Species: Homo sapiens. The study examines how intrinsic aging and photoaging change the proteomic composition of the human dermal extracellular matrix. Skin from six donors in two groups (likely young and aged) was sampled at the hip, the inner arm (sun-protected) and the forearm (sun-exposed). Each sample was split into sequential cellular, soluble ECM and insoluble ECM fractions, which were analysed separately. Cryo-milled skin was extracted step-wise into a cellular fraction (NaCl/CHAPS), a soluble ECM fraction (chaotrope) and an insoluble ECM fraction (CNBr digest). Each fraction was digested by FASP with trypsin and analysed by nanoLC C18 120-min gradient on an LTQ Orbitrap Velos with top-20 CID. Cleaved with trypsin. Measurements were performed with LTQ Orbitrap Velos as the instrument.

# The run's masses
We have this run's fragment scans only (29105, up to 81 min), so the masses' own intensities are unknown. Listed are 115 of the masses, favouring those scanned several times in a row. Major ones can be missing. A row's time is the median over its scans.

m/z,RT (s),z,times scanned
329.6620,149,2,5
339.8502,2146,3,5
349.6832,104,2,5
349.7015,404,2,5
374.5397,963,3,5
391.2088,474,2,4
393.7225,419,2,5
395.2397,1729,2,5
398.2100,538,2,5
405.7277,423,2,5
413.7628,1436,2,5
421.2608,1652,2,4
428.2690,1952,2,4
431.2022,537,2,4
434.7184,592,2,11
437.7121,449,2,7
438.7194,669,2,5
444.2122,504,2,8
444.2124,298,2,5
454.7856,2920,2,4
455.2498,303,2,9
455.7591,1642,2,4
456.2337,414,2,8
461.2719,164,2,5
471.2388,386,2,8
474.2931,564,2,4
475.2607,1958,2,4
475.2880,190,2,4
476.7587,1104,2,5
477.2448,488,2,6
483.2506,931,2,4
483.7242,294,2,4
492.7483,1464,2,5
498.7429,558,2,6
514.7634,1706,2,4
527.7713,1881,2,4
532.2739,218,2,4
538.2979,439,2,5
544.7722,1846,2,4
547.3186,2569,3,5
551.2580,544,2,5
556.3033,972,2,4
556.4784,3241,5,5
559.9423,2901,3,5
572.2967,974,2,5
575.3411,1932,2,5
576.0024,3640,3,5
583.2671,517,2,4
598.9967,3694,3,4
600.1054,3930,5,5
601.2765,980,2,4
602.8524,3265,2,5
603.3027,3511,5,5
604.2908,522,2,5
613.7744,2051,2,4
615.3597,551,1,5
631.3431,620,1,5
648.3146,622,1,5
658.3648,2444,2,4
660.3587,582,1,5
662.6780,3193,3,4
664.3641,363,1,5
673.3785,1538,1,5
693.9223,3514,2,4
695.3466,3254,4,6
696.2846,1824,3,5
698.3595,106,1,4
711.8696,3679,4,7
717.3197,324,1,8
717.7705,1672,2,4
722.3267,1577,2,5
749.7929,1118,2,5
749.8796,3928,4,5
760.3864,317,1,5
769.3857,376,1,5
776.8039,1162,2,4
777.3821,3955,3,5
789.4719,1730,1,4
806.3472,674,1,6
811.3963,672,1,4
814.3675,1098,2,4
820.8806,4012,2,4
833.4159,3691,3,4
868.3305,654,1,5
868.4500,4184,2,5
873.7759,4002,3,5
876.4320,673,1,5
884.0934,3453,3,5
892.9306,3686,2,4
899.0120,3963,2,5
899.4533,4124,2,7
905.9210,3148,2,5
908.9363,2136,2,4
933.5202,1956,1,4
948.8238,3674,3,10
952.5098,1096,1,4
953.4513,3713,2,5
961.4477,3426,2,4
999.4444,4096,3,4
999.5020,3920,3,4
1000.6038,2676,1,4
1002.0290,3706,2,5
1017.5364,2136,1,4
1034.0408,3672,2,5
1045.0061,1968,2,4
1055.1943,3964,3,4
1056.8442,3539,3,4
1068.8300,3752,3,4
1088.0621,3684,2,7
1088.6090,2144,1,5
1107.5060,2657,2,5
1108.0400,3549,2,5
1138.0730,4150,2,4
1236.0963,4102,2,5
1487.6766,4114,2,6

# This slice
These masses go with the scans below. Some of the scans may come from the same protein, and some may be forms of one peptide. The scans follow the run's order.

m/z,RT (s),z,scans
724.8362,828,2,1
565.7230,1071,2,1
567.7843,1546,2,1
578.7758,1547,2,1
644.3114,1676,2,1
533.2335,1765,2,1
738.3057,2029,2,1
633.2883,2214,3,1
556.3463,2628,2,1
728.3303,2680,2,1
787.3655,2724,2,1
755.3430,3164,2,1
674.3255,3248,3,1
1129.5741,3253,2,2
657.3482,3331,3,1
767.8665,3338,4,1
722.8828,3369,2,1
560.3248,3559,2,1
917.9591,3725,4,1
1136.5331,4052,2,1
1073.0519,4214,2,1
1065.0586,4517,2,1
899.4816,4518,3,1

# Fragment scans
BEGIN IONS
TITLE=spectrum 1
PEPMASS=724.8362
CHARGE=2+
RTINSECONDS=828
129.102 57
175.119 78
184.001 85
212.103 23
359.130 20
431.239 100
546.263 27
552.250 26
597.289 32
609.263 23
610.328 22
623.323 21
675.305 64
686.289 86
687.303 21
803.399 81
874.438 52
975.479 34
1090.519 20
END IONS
Top hit: AGTEDTAKEDAANR, 99%
Annotated peaks: 431.24: y4, 803.40: y7, 175.12: y1, 675.31: y6, 874.44: y8, 975.48: y9, 546.26: y5, 212.10: b3-H2O, 1090.52: y10

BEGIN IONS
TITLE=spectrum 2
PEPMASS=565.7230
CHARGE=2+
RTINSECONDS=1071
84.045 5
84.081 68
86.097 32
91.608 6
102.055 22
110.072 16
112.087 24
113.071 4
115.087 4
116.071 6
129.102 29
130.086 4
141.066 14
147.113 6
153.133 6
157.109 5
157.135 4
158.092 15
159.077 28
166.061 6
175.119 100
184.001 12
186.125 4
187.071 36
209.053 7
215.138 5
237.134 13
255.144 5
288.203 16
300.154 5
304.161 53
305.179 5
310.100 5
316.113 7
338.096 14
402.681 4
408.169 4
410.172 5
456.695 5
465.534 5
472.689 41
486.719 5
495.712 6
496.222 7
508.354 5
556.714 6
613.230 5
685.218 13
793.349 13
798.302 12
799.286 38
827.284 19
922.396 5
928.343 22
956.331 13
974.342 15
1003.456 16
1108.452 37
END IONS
Top hit: GEELSC[+57.0215]EER, carrying a sodium ion in place of a proton (+21.982 Da) at an undetermined site, 90%
Annotated peaks: 175.12: y1, 304.16: y2, 799.29: a7, 86.10: imm L/I, 112.09: imm R-NH3, 102.06: imm E, 827.28: b7, 158.09: y1-NH3, 338.10: b3, 793.35: y6, 956.33: b8, 209.05: b2, 556.71: precursor-H2O^2, 922.40: y7, 310.10: a3, 84.05: imm E-H2O, 157.11: y1-H2O

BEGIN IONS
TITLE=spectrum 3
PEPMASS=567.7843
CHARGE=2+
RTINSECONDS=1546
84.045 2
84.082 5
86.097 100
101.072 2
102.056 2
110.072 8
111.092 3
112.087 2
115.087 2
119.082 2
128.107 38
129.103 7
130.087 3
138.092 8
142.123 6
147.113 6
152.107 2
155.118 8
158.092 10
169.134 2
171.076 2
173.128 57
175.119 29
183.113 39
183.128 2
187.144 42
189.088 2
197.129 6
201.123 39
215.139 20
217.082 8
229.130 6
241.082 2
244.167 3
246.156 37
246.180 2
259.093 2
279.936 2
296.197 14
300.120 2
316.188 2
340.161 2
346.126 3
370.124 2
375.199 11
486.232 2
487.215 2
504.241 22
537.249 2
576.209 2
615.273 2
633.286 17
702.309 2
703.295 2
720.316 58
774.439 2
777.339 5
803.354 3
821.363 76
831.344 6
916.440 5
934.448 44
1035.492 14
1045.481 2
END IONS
Top hit: VTLTSEEEAR, 99%
Annotated peaks: 86.10: imm L/I, 821.36: y7, 720.32: y6, 173.13: a2, 934.45: y8, 187.14: internal TL-CO, 201.12: b2, 183.11: b2-H2O, 246.16: y2, 175.12: y1, 504.24: y4, 215.14: internal TL, 633.29: y5, 296.20: b3-H2O, 1035.49: y9, 375.20: y3, 158.09: y1-NH3, 217.08: internal SE, 197.13: internal TL-H2O, 229.13: y2-NH3, 916.44: y8-H2O, 803.35: y7-H2O, 346.13: internal SEE, 259.09: internal EE, 189.09: internal TS, 102.06: imm E, 241.08: internal EE-H2O, 702.31: y6-H2O, 84.05: imm E-H2O, 703.30: y6-NH3, 171.08: internal TS-H2O, 486.23: y4-H2O, 615.27: y5-H2O, 112.09: imm R-NH3, 316.19: internal TLT, 487.22: y4-NH3

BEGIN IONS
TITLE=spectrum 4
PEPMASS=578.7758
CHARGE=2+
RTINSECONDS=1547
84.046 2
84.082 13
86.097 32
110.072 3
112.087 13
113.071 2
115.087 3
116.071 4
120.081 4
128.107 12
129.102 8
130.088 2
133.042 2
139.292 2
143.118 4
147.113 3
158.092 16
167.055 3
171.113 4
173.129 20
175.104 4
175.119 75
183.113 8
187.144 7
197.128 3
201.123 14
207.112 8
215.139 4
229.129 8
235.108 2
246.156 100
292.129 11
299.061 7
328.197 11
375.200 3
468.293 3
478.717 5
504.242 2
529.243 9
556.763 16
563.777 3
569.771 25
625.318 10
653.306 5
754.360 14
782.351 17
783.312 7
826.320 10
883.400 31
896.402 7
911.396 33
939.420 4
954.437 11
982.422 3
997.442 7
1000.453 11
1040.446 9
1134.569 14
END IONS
Relative to scan 3, the neutral mass is about 21.98 Da heavier. Shared peaks include scan 3's b2, y1, y2, y3 and y4.
Top hit: VTLTSEEEAR + a sodium ion in place of a proton (+21.982 Da) (site open), 90%
Annotated peaks: 246.16: y2, 175.12: y1, 911.40: b8, 86.10: imm L/I, 883.40: a8, 569.77: precursor-H2O^2, 173.13: a2, 782.35: b7, 158.09: y1-NH3, 754.36: a7, 201.12: b2, 112.09: imm R-NH3, 954.44: a9, 625.32: a6, 826.32: y7-NH3, 1040.45: y9-NH3, 529.24: y9^2, 229.13: y2-NH3, 183.11: b2-H2O, 187.14: internal TL-CO, 653.31: b6, 478.72: y8^2, 215.14: internal TL, 982.42: b9, 375.20: y3, 197.13: internal TL-H2O, 504.24: y4, 84.05: imm E-H2O

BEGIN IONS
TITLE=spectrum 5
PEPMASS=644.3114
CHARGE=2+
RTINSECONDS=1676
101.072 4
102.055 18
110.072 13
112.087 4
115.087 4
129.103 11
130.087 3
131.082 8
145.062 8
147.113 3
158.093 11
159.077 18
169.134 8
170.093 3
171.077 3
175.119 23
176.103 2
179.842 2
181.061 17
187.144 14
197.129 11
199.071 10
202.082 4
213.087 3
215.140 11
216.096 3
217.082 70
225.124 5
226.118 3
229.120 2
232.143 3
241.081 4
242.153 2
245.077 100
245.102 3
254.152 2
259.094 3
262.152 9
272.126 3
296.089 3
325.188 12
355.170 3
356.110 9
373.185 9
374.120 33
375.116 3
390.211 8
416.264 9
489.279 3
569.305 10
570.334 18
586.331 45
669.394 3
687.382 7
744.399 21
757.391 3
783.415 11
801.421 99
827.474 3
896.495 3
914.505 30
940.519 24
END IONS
Top hit: DEELGGTPVQSR, 99%
Annotated peaks: 245.08: b2, 801.42: y8, 217.08: a2, 586.33: y5, 374.12: b3, 914.51: y9, 175.12: y1, 744.40: y7, 102.06: imm E, 159.08: internal GT, 325.19: internal PVQ, 197.13: internal PV, 783.42: y8-H2O, 158.09: y1-NH3, 569.31: y5-NH3, 356.11: b3-H2O, 262.15: y2, 373.19: y3-NH3, 390.21: y3, 169.13: internal PV-CO, 131.08: internal GT-CO, 687.38: y6, 241.08: internal EE-H2O, 101.07: imm Q, 112.09: imm R-NH3, 259.09: internal EE, 216.10: internal QS, 896.50: y9-H2O, 489.28: y4

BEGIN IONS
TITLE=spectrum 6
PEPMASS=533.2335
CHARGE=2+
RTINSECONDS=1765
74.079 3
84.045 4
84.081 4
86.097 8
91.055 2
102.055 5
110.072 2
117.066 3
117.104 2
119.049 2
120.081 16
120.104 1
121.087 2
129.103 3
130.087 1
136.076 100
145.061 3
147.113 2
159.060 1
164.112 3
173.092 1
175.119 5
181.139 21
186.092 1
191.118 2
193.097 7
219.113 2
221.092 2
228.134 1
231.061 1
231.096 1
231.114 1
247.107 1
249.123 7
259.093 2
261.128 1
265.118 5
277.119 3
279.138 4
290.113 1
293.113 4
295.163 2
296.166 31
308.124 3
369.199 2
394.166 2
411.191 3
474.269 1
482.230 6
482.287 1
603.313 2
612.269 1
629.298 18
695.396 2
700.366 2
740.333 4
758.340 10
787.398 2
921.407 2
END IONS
Top hit: SGYEFADDR[+6.0201], 99%
Annotated peaks: 136.08: imm Y, 296.17: y2, 181.14: y1, 629.30: y5, 120.08: imm F, 758.34: y6, 249.12: internal EF-CO, 193.10: internal GY-CO, 482.23: y4, 102.06: imm E, 265.12: internal YE-CO, 740.33: y6-H2O, 84.05: imm E-H2O, 293.11: internal YE, 279.14: y2-NH3, 411.19: y3, 308.12: b3, 145.06: b2, 117.07: a2, 277.12: internal EF, 164.11: y1-NH3, 394.17: y3-NH3, 219.11: internal FA, 921.41: y7, 191.12: internal FA-CO, 221.09: internal GY, 290.11: b3-H2O, 612.27: y5-NH3, 231.06: internal DD

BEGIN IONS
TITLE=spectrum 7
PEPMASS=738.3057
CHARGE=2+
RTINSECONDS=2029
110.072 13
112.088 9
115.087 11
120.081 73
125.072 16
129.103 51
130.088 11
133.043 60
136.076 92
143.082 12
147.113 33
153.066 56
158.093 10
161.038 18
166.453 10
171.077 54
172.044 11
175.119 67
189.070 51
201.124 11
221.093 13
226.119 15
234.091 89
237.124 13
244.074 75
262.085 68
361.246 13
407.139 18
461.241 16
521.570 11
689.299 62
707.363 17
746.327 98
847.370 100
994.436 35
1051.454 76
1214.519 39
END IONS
Top hit: C[+57.0215]TYGFTGPQC[+57.0215]ER, 99%
Annotated peaks: 847.37: y7, 746.33: y6, 136.08: imm Y, 234.09: a2, 1051.45: y9, 244.07: b2-H2O, 120.08: imm F, 262.09: b2, 175.12: y1, 689.30: y5, 133.04: a1, 1214.52: y10, 994.44: y8, 407.14: b3-H2O, 226.12: internal PQ, 221.09: internal YG, 158.09: y1-NH3

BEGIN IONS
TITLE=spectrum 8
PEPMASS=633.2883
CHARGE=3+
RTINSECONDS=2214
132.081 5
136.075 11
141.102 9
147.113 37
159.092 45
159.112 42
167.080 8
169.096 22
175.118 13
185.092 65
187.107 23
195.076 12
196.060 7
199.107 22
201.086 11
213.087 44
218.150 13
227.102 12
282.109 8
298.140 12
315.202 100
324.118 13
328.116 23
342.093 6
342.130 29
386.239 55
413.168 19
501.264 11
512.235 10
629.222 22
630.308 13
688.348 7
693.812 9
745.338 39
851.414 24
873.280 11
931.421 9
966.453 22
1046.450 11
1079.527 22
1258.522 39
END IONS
Top hit: DPEAVKPDDWDEDAPAK, 99%
Annotated peaks: 315.20: y3, 185.09: a2, 386.24: y4, 159.09: imm W, 213.09: b2, 745.34: y7, 1258.52: y11, 147.11: y1, 342.13: b3, 328.12: internal PDD, 199.11: internal PE-CO, 629.22: internal PDDWD, 169.10: internal AP, 413.17: b4, 324.12: b3-H2O, 218.15: y2, 630.31: y6, 227.10: internal PE, 298.14: internal PEA, 195.08: b2-H2O, 1046.45: y9, 501.26: y5, 201.09: internal EA, 512.24: b5, 693.81: y12^2, 931.42: y8, 141.10: internal AP-CO

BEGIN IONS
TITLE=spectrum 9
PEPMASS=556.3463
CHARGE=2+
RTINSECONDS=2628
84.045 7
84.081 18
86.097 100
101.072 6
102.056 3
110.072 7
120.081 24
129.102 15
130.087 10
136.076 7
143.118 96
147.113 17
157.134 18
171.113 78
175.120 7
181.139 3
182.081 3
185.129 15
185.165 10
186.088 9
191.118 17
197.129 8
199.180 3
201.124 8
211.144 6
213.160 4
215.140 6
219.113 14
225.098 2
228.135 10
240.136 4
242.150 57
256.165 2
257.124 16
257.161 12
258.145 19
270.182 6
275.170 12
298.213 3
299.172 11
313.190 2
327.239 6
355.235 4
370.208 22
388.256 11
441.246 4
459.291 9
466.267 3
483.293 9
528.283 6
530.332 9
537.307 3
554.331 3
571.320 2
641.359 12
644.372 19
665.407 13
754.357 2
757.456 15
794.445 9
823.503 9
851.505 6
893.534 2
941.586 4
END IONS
Top hit: AVALINAAIQK, 99%
Annotated peaks: 86.10: imm L/I, 143.12: a2, 171.11: b2, 242.15: b3, 370.21: internal INAA, 258.15: y2-NH3, 644.37: y6, 157.13: internal AL-CO, 84.08: imm K-NH3, 147.11: y1, 257.12: internal NAA, 757.46: y7, 185.13: internal AL, 129.10: y1-H2O, 257.16: y2-H2O, 275.17: y2, 388.26: y3, 299.17: internal INA, 130.09: y1-NH3, 228.14: internal IN, 459.29: y4, 530.33: y5, 186.09: internal NA, 84.05: imm Q-NH3, 101.07: imm Q, 327.24: a4, 355.24: b4, 941.59: y9, 298.21: internal ALI, 313.19: internal AIQ, 256.17: internal AAI

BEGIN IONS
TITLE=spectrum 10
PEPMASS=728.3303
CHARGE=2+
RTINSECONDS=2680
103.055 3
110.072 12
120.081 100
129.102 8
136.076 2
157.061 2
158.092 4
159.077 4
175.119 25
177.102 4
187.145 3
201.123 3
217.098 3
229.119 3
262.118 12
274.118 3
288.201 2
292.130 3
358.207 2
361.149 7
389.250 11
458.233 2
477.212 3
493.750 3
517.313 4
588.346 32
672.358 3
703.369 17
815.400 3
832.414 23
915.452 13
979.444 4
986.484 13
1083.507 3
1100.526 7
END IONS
Top hit: SGFNAM[+15.9949]EDAQTLR, 99%
Annotated peaks: 120.08: imm F, 588.35: y5, 175.12: y1, 832.41: y7, 703.37: y6, 986.48: y9-CH4SO, 915.45: y8-CH4SO, 262.12: internal FN, 389.25: y3, 1100.53: y10-CH4SO, 158.09: y1-NH3, 517.31: y4, 979.44: y8, 815.40: y7-NH3, 274.12: b3-H2O, 292.13: b3, 477.21: b5, 288.20: y2

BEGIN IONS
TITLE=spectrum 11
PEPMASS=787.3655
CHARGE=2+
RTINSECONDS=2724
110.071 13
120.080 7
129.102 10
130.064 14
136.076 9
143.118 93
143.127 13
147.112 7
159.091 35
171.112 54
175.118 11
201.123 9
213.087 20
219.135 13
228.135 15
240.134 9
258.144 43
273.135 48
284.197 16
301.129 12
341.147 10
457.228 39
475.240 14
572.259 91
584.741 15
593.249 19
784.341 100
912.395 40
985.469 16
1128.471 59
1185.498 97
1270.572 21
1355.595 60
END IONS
Top hit: NWRDPDQTDGLGLS, 99%
Annotated peaks: 784.34: b6, 1185.50: b10, 143.12: internal GL-CO, 572.26: b4, 1355.60: b12, 1128.47: b9, 171.11: internal GL, 273.14: a2, 258.14: y3-H2O, 912.40: b7, 457.23: b3, 159.09: imm W, 213.09: internal DP, 593.25: b10^2, 284.20: internal LGL, 584.74: b10-NH3^2, 228.14: internal GLG, 219.14: y2, 301.13: b2, 341.15: internal PDQ, 201.12: y2-H2O

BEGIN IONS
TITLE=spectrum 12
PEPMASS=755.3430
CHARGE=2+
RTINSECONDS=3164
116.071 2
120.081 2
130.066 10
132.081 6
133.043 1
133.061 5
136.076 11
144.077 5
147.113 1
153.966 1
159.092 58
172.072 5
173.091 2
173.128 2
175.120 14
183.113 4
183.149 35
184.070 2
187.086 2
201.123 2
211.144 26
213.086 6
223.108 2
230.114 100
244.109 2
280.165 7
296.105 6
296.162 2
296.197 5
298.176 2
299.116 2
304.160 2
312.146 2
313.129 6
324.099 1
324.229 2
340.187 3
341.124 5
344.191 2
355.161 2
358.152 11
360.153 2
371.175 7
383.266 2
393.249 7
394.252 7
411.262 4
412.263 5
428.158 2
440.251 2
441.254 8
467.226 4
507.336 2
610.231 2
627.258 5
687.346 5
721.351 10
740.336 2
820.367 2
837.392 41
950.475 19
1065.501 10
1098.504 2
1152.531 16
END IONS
Top hit: NGWSDLPIC[+57.0215]YER, 99%
Annotated peaks: 159.09: imm W, 837.39: y6, 183.15: internal LP-CO, 211.14: internal LP, 950.48: y7, 1152.53: y9, 175.12: y1, 358.15: b3, 136.08: imm Y, 1065.50: y8, 371.18: internal PIC[+57.0215], 296.11: internal C[+57.0215]Y-CO, 172.07: b2, 341.12: b3-NH3, 627.26: y4, 144.08: a2, 467.23: y3, 324.23: internal LPI, 610.23: y4-NH3, 740.34: y5, 428.16: b4-NH3, 820.37: y6-NH3, 244.11: internal GW, 304.16: y2, 324.10: internal C[+57.0215]Y, 133.04: imm C(cam)

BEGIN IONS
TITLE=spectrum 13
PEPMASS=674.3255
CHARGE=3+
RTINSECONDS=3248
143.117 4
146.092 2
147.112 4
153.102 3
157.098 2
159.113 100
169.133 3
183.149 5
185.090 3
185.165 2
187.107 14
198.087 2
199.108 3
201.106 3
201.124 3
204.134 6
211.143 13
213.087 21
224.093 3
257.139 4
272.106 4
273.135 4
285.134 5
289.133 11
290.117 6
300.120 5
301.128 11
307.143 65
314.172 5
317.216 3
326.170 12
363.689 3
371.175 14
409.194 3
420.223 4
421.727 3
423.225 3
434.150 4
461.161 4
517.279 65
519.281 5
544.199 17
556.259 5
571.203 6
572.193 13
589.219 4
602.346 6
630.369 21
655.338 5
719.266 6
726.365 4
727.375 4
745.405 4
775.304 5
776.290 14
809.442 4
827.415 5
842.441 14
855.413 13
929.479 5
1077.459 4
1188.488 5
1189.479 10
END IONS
Top hit: SVQC[+57.0215]YHFGLSPDLPIC[+57.0215]K, 99%
Annotated peaks: 159.11: a2, 517.28: y4, 307.14: y2, 213.09: internal PD, 630.37: y5, 842.44: y7, 371.18: internal PIC[+57.0215], 187.11: b2, 211.14: internal LP, 326.17: internal PDL, 301.13: internal YH, 289.13: y2-H2O, 290.12: y2-NH3, 183.15: internal LP-CO, 300.12: internal SPD, 929.48: y8, 285.13: internal HF, 273.14: internal YH-CO, 257.14: internal HF-CO, 147.11: y1, 589.22: internal QC[+57.0215]YH, 745.41: y6, 461.16: internal C[+57.0215]YH, 727.38: y6-H2O, 420.22: y3, 421.73: y7^2, 201.12: internal LS, 423.23: internal PDLP, 185.09: internal SP, 157.10: internal SP-CO

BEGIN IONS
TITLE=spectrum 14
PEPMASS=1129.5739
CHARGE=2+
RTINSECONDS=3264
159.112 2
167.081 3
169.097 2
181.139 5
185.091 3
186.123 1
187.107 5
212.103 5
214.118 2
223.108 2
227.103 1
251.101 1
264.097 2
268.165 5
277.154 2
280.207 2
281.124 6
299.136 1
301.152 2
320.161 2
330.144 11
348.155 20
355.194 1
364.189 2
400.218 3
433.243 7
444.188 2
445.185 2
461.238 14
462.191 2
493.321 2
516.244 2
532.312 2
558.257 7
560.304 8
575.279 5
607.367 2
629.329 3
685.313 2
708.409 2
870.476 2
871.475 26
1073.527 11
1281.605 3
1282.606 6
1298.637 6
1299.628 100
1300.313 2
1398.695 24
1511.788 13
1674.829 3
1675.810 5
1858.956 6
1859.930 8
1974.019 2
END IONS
Top hit: VSVNPSYLVPESDYTNNVVR[+6.0201], 99%
Annotated peaks: 1299.63: y11, 871.48: y7, 1398.70: y12, 348.16: internal PSY, 461.24: internal PSYL, 1511.79: y13, 330.14: internal PSY-H2O, 1073.53: y9, 560.30: internal PSYLV, 281.12: internal NPS-H2O, 1282.61: y11-NH3, 1858.96: y16, 212.10: internal NP, 181.14: y1, 268.17: b3-H2O, 187.11: b2, 185.09: internal PS, 167.08: internal PS-H2O, 1281.61: y11-H2O, 1674.83: y14, 400.22: b4, 159.11: a2, 301.15: internal SVN, 169.10: b2-H2O, 708.41: y6, 493.32: y4, 223.11: internal SY-CO, 277.15: internal YL, 607.37: y5, 280.21: y2, 364.19: internal SYL, 214.12: internal VN, 251.10: internal SY, 299.14: internal NPS, 227.10: internal PE, 186.12: internal VN-CO

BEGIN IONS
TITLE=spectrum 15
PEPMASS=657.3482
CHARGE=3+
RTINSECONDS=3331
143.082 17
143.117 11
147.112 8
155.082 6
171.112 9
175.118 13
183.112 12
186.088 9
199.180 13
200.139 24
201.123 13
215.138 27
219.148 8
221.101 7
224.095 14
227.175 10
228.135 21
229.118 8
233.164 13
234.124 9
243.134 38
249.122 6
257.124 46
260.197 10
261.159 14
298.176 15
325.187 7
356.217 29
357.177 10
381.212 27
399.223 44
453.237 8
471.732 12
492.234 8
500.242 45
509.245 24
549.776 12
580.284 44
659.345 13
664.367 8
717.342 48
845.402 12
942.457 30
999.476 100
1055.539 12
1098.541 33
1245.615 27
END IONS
Top hit: AANLELIFVGPQHAGNYR, 99%
Annotated peaks: 999.48: y9, 717.34: y6, 257.12: b3, 500.24: y9^2, 580.28: y5, 243.13: internal LE, 1098.54: y10, 942.46: y8, 356.22: internal LEL, 215.14: internal LE-CO, 1245.62: y11, 200.14: internal NL-CO, 509.25: y4, 228.14: internal NL, 143.08: b2, 261.16: internal IF, 175.12: y1, 199.18: internal LI-CO, 233.16: internal IF-CO, 471.73: y8^2, 845.40: y7, 549.78: y10^2, 227.18: internal LI, 357.18: internal NLE, 186.09: internal AN, 155.08: internal GP

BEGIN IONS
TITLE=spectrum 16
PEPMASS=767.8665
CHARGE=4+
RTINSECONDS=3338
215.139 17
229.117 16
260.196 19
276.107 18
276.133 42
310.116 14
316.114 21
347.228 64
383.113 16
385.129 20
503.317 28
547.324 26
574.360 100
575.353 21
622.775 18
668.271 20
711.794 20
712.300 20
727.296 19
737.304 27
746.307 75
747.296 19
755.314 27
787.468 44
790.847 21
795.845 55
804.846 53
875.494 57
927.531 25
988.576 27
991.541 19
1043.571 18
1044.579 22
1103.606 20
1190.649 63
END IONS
Top hit: SC[+57.0215]HGWVLGEHGDSSVPVWSGM[+15.9949]NVAGVSLK, 60% or SC[+57.0215]HGWVLGEHGDSSVP[+15.9949]VWSGMNVAGVSLK, 15% or SC[+57.0215]HGWVLGEHGDSSVPVW[+15.9949]SGMNVAGVSLK, 15%
Same sequence; the site is what is uncertain.
Annotated peaks, taking the likeliest candidate: 574.36: y6, 746.31: b14-H2O^2, 347.23: y3, 795.85: b15-H2O^2, 804.85: b15^2, 787.47: y8, 503.32: y5, 755.31: b14^2, 927.53: y10-CH4SO, 668.27: b12^2, 712.30: b13^2 iso1, 385.13: b3, 711.79: b13^2, 727.30: b6, 260.20: y2, 215.14: y4-NH3^2, 310.12: internal HGD

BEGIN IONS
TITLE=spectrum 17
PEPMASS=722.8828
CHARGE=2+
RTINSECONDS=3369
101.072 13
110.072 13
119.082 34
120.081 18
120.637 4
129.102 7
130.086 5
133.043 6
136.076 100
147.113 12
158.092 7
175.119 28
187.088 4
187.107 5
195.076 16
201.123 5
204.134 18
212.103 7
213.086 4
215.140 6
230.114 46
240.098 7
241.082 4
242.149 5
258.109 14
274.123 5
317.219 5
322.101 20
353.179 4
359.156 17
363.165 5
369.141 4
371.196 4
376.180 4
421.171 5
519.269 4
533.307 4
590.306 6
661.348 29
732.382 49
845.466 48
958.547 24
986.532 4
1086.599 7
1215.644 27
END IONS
Top hit: TQEQLLAAAMAAAR, 99%
Annotated peaks: 732.38: y8, 845.47: y9, 230.11: b2, 661.35: y7, 175.12: y1, 1215.64: y12, 958.55: y10, 359.16: b3, 258.11: internal QE, 101.07: imm Q, 212.10: b2-H2O, 1086.60: y11, 158.09: y1-NH3, 240.10: internal QE-H2O, 590.31: y6, 274.12: internal AAM, 242.15: internal QL, 519.27: y5, 213.09: b2-NH3

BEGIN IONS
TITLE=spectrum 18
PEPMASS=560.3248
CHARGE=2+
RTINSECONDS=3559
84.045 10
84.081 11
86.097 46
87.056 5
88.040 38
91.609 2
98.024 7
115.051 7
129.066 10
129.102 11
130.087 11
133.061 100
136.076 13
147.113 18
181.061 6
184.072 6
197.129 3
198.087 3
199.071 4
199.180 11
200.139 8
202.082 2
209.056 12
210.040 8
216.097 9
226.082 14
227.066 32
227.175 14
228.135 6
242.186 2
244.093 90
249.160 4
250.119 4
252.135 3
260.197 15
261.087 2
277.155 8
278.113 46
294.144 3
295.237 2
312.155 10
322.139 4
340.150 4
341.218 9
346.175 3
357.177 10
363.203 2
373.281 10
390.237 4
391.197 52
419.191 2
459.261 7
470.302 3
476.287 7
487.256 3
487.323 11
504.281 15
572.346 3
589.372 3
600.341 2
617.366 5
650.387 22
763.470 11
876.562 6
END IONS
Top hit: DQLIYNLLK, 99%
Annotated peaks: 244.09: b2, 391.20: internal IYN, 86.10: imm L/I, 278.11: internal YN, 88.04: a1, 227.07: b2-NH3, 650.39: y5, 147.11: y1, 260.20: y2, 504.28: internal LIYN, 226.08: b2-H2O, 227.18: internal LI, 136.08: imm Y, 763.47: y6, 129.10: y1-H2O, 487.32: y4, 84.08: imm K-NH3, 199.18: internal LI-CO, 130.09: y1-NH3, 373.28: y3, 357.18: b3, 84.05: imm Q-NH3, 216.10: a2, 341.22: internal NLL, 200.14: internal NL-CO, 277.16: internal IY, 228.14: internal NL, 876.56: y7, 87.06: imm N, 340.15: b3-NH3, 390.24: internal LIY, 249.16: internal IY-CO, 250.12: internal YN-CO, 470.30: y4-NH3, 242.19: y2-H2O

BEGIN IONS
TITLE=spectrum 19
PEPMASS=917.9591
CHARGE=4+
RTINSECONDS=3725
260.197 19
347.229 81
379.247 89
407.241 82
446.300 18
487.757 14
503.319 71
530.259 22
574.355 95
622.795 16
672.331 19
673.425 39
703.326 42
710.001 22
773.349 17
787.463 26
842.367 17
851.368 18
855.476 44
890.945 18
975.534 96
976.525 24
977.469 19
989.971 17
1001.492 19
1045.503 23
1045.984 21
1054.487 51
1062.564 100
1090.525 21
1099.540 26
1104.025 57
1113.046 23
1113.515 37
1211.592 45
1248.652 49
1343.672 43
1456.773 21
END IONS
Top hit: LGVHPLSC[+57.0215]HGWVLGEHGDSSVPVWSGMNVAGVSLK, 90%
Annotated peaks: 1062.56: y11, 975.53: y10, 574.36: y6, 379.25: a4, 407.24: b4, 347.23: y3, 503.32: y5, 1104.03: b21-H2O^2, 1054.49: b20-H2O^2, 1248.65: y12, 1343.67: b12, 673.43: y7, 787.46: y8, 1113.05: b21^2, 1456.77: b13, 260.20: y2, 1001.49: b9, 672.33: b12^2, 446.30: y4, 622.80: b11^2

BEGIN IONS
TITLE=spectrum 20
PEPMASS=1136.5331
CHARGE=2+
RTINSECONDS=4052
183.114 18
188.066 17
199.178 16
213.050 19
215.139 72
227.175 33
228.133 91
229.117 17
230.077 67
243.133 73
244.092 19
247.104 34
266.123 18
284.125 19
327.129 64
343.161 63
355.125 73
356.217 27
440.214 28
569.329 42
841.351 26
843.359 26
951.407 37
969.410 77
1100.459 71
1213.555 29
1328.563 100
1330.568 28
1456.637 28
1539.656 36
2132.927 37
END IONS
Top hit: EENLSMHQMLDQTLLELNN, 90%
Annotated peaks: 1328.56: b11, 228.13: internal NL, 969.41: b8, 243.13: internal LE, 355.13: b3-H2O, 215.14: internal TL, 1100.46: b9, 230.08: y2-NH3, 343.16: y3-NH3, 951.41: b8-H2O, 1539.66: b13-H2O, 247.10: y2, 227.18: internal LL, 1213.56: b10, 1456.64: b12, 356.22: internal LLE, 841.35: b7, 244.09: internal EN, 266.12: internal HQ, 229.12: internal LD

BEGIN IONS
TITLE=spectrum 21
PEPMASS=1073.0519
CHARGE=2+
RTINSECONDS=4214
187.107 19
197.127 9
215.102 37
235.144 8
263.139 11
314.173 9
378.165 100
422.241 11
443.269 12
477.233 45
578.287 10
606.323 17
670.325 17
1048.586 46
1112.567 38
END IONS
Top hit: DVYVVTDQIPVFVTM[+15.9949]FQK, 90%
Annotated peaks: 378.17: b3, 1048.59: y9-CH4SO, 477.23: b4, 1112.57: y9, 215.10: b2, 187.11: a2, 606.32: y5-CH4SO, 670.33: y5, 422.24: y3, 263.14: internal VY, 197.13: internal PV, 235.14: internal VY-CO

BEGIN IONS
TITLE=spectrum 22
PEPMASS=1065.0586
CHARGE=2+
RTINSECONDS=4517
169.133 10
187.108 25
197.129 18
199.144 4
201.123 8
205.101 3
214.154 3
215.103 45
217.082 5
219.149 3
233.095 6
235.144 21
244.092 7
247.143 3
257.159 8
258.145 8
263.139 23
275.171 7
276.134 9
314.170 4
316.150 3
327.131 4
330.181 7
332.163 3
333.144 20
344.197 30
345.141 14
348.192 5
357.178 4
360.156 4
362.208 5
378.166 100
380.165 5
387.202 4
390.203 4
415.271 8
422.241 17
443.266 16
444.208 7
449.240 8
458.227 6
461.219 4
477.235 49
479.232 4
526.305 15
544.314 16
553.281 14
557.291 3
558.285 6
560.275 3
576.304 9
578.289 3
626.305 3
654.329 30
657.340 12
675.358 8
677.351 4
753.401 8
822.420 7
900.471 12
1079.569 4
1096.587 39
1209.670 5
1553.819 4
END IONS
Relative to scan 21, the neutral mass is about 15.99 Da lighter. Recurring here: scan 21's b2, b3, b4 and y3. Moved by the same mass: that scan's y5 to 654.33, y9 to 1096.59.
Top hit: DVYVVTDQIPVFVTMFQK, 99%
Annotated peaks: 378.17: b3, 477.24: b4, 215.10: b2, 1096.59: y9, 654.33: y5, 344.20: internal PVF, 187.11: a2, 263.14: internal VY, 235.14: internal VY-CO, 197.13: internal PV, 422.24: y3, 544.31: internal PVFVT, 443.27: internal PVFV, 345.14: internal TDQ, 553.28: y4, 900.47: y7, 169.13: internal PV-CO, 276.13: internal FQ, 576.30: b5, 675.36: internal PVFVTM, 449.24: a4, 753.40: y6, 258.15: y2-NH3, 201.12: internal VT, 257.16: y2-H2O, 244.09: internal DQ, 444.21: internal VTDQ, 275.17: y2, 330.18: internal FVT-H2O, 233.10: internal TM, 458.23: internal TDQI, 1209.67: y10, 217.08: internal TD, 348.19: internal FVT, 362.21: internal VYV, 380.17: internal TMF, 677.35: b6, 479.23: internal FVTM, 357.18: internal DQI, 199.14: internal VV, 327.13: internal TDQ-H2O, 1079.57: y9-NH3, 360.16: b3-H2O, 219.15: internal VF-CO, 205.10: internal TM-CO, 316.15: internal VTD, 247.14: internal VF, 332.16: internal VTM

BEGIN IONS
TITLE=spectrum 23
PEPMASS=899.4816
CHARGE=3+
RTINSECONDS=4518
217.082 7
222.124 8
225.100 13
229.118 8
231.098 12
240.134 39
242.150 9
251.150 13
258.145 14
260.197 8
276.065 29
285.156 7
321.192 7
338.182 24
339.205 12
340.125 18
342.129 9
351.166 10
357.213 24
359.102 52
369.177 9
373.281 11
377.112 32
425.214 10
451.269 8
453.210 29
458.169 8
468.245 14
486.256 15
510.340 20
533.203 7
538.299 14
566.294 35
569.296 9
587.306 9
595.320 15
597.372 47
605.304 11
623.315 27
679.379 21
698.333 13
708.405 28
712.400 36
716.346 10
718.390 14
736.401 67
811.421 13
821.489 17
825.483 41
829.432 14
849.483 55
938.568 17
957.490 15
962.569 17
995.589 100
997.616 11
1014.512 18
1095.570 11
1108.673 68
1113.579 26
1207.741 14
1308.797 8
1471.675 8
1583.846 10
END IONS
Top hit: EKVETELQGVC[+57.0215]DTVLGLLDSHLIK, 99%
Annotated peaks: 995.59: y9, 1108.67: y10, 359.10: internal C[+57.0215]DT-H2O, 597.37: y5, 825.48: y7, 240.13: b2-H2O, 712.40: y6, 377.11: internal C[+57.0215]DT, 276.07: internal C[+57.0215]D, 453.21: internal LDSH, 1113.58: b10, 338.18: internal SHL, 357.21: b3, 510.34: y4, 340.13: internal DSH, 1014.51: b9, 938.57: y8, 957.49: b8, 486.26: b4, 258.15: b2, 1207.74: y11, 829.43: b7, 468.25: b4-H2O, 251.15: internal HL, 811.42: b7-H2O, 698.33: b6-H2O, 225.10: internal SH, 231.10: internal ET, 339.21: b3-H2O, 1095.57: b10-H2O, 373.28: y3, 716.35: b6, 1583.85: y14, 242.15: internal LQ, 569.30: b5-H2O, 587.31: b5, 1308.80: y12, 1471.68: b13-H2O, 260.20: y2, 229.12: internal VE, 451.27: internal SHLI, 217.08: internal DT, 285.16: internal QGV

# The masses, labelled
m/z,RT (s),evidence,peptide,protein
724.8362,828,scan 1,AGTEDTAKEDAANR,GSN
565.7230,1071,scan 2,"GEELSC[+57.0215]EER, carrying a sodium ion in place of a proton (+21.982 Da) at an undetermined site",SFN
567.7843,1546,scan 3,VTLTSEEEAR,LDHA
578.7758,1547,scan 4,"VTLTSEEEAR and a sodium ion in place of a proton (+21.982 Da), position not fixed by the fragments",LDHA
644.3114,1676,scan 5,DEELGGTPVQSR,GSN
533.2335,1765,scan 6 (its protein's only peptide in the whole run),SGYEFADDR[+6.0201],NID2 (rests on one peptide)
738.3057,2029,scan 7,C[+57.0215]TYGFTGPQC[+57.0215]ER,FBN1
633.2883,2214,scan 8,DPEAVKPDDWDEDAPAK,CANX
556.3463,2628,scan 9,AVALINAAIQK,IQGAP1
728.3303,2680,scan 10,SGFNAM[+15.9949]EDAQTLR,ANXA4
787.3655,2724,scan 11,NWRDPDQTDGLGLS,GSN
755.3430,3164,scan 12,NGWSDLPIC[+57.0215]YER,CFH
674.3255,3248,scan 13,SVQC[+57.0215]YHFGLSPDLPIC[+57.0215]K,CFH
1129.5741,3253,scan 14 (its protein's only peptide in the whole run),VSVNPSYLVPESDYTNNVVR[+6.0201],LOX (rests on one peptide)
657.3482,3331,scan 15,AANLELIFVGPQHAGNYR,A1BG
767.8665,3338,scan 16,SC[+57.0215]HGWVLGEHGDSSVPVWSGM[+15.9949]NVAGVSLK (site uncertain),LDHA
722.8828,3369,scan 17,TQEQLLAAAMAAAR,AEBP1
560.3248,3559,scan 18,DQLIYNLLK,LDHA
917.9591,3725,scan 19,LGVHPLSC[+57.0215]HGWVLGEHGDSSVPVWSGMNVAGVSLK,LDHA
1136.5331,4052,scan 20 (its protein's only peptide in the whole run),EENLSMHQMLDQTLLELNN,TPM1 (or a close relative) (rests on one peptide)
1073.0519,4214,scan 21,DVYVVTDQIPVFVTM[+15.9949]FQK,GPNMB
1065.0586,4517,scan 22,DVYVVTDQIPVFVTMFQK,GPNMB
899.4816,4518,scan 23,EKVETELQGVC[+57.0215]DTVLGLLDSHLIK,SFN

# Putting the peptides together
- Scans 1, 5 and 11: 3 peptides of Gelsolin (GSN, P06396). These scans cover residues 282-295, 395-408 and 514-525 of its 782 residues.
- Scans 2 and 23: 2 peptides of 14-3-3 protein sigma (SFN, P31947). These scans cover residues 33-41 and 86-109 of its 248 residues.
- Scans 3, 4, 16, 18 and 19: 4 peptides of L-lactate dehydrogenase A chain (LDHA, P00338). These scans cover residues 6-14, 178-212 and 306-315 of its 332 residues.
- Scans 12 and 13: 2 peptides of Complement factor H (CFH, P08603). These scans cover residues 556-567 and 608-624 of its 1231 residues.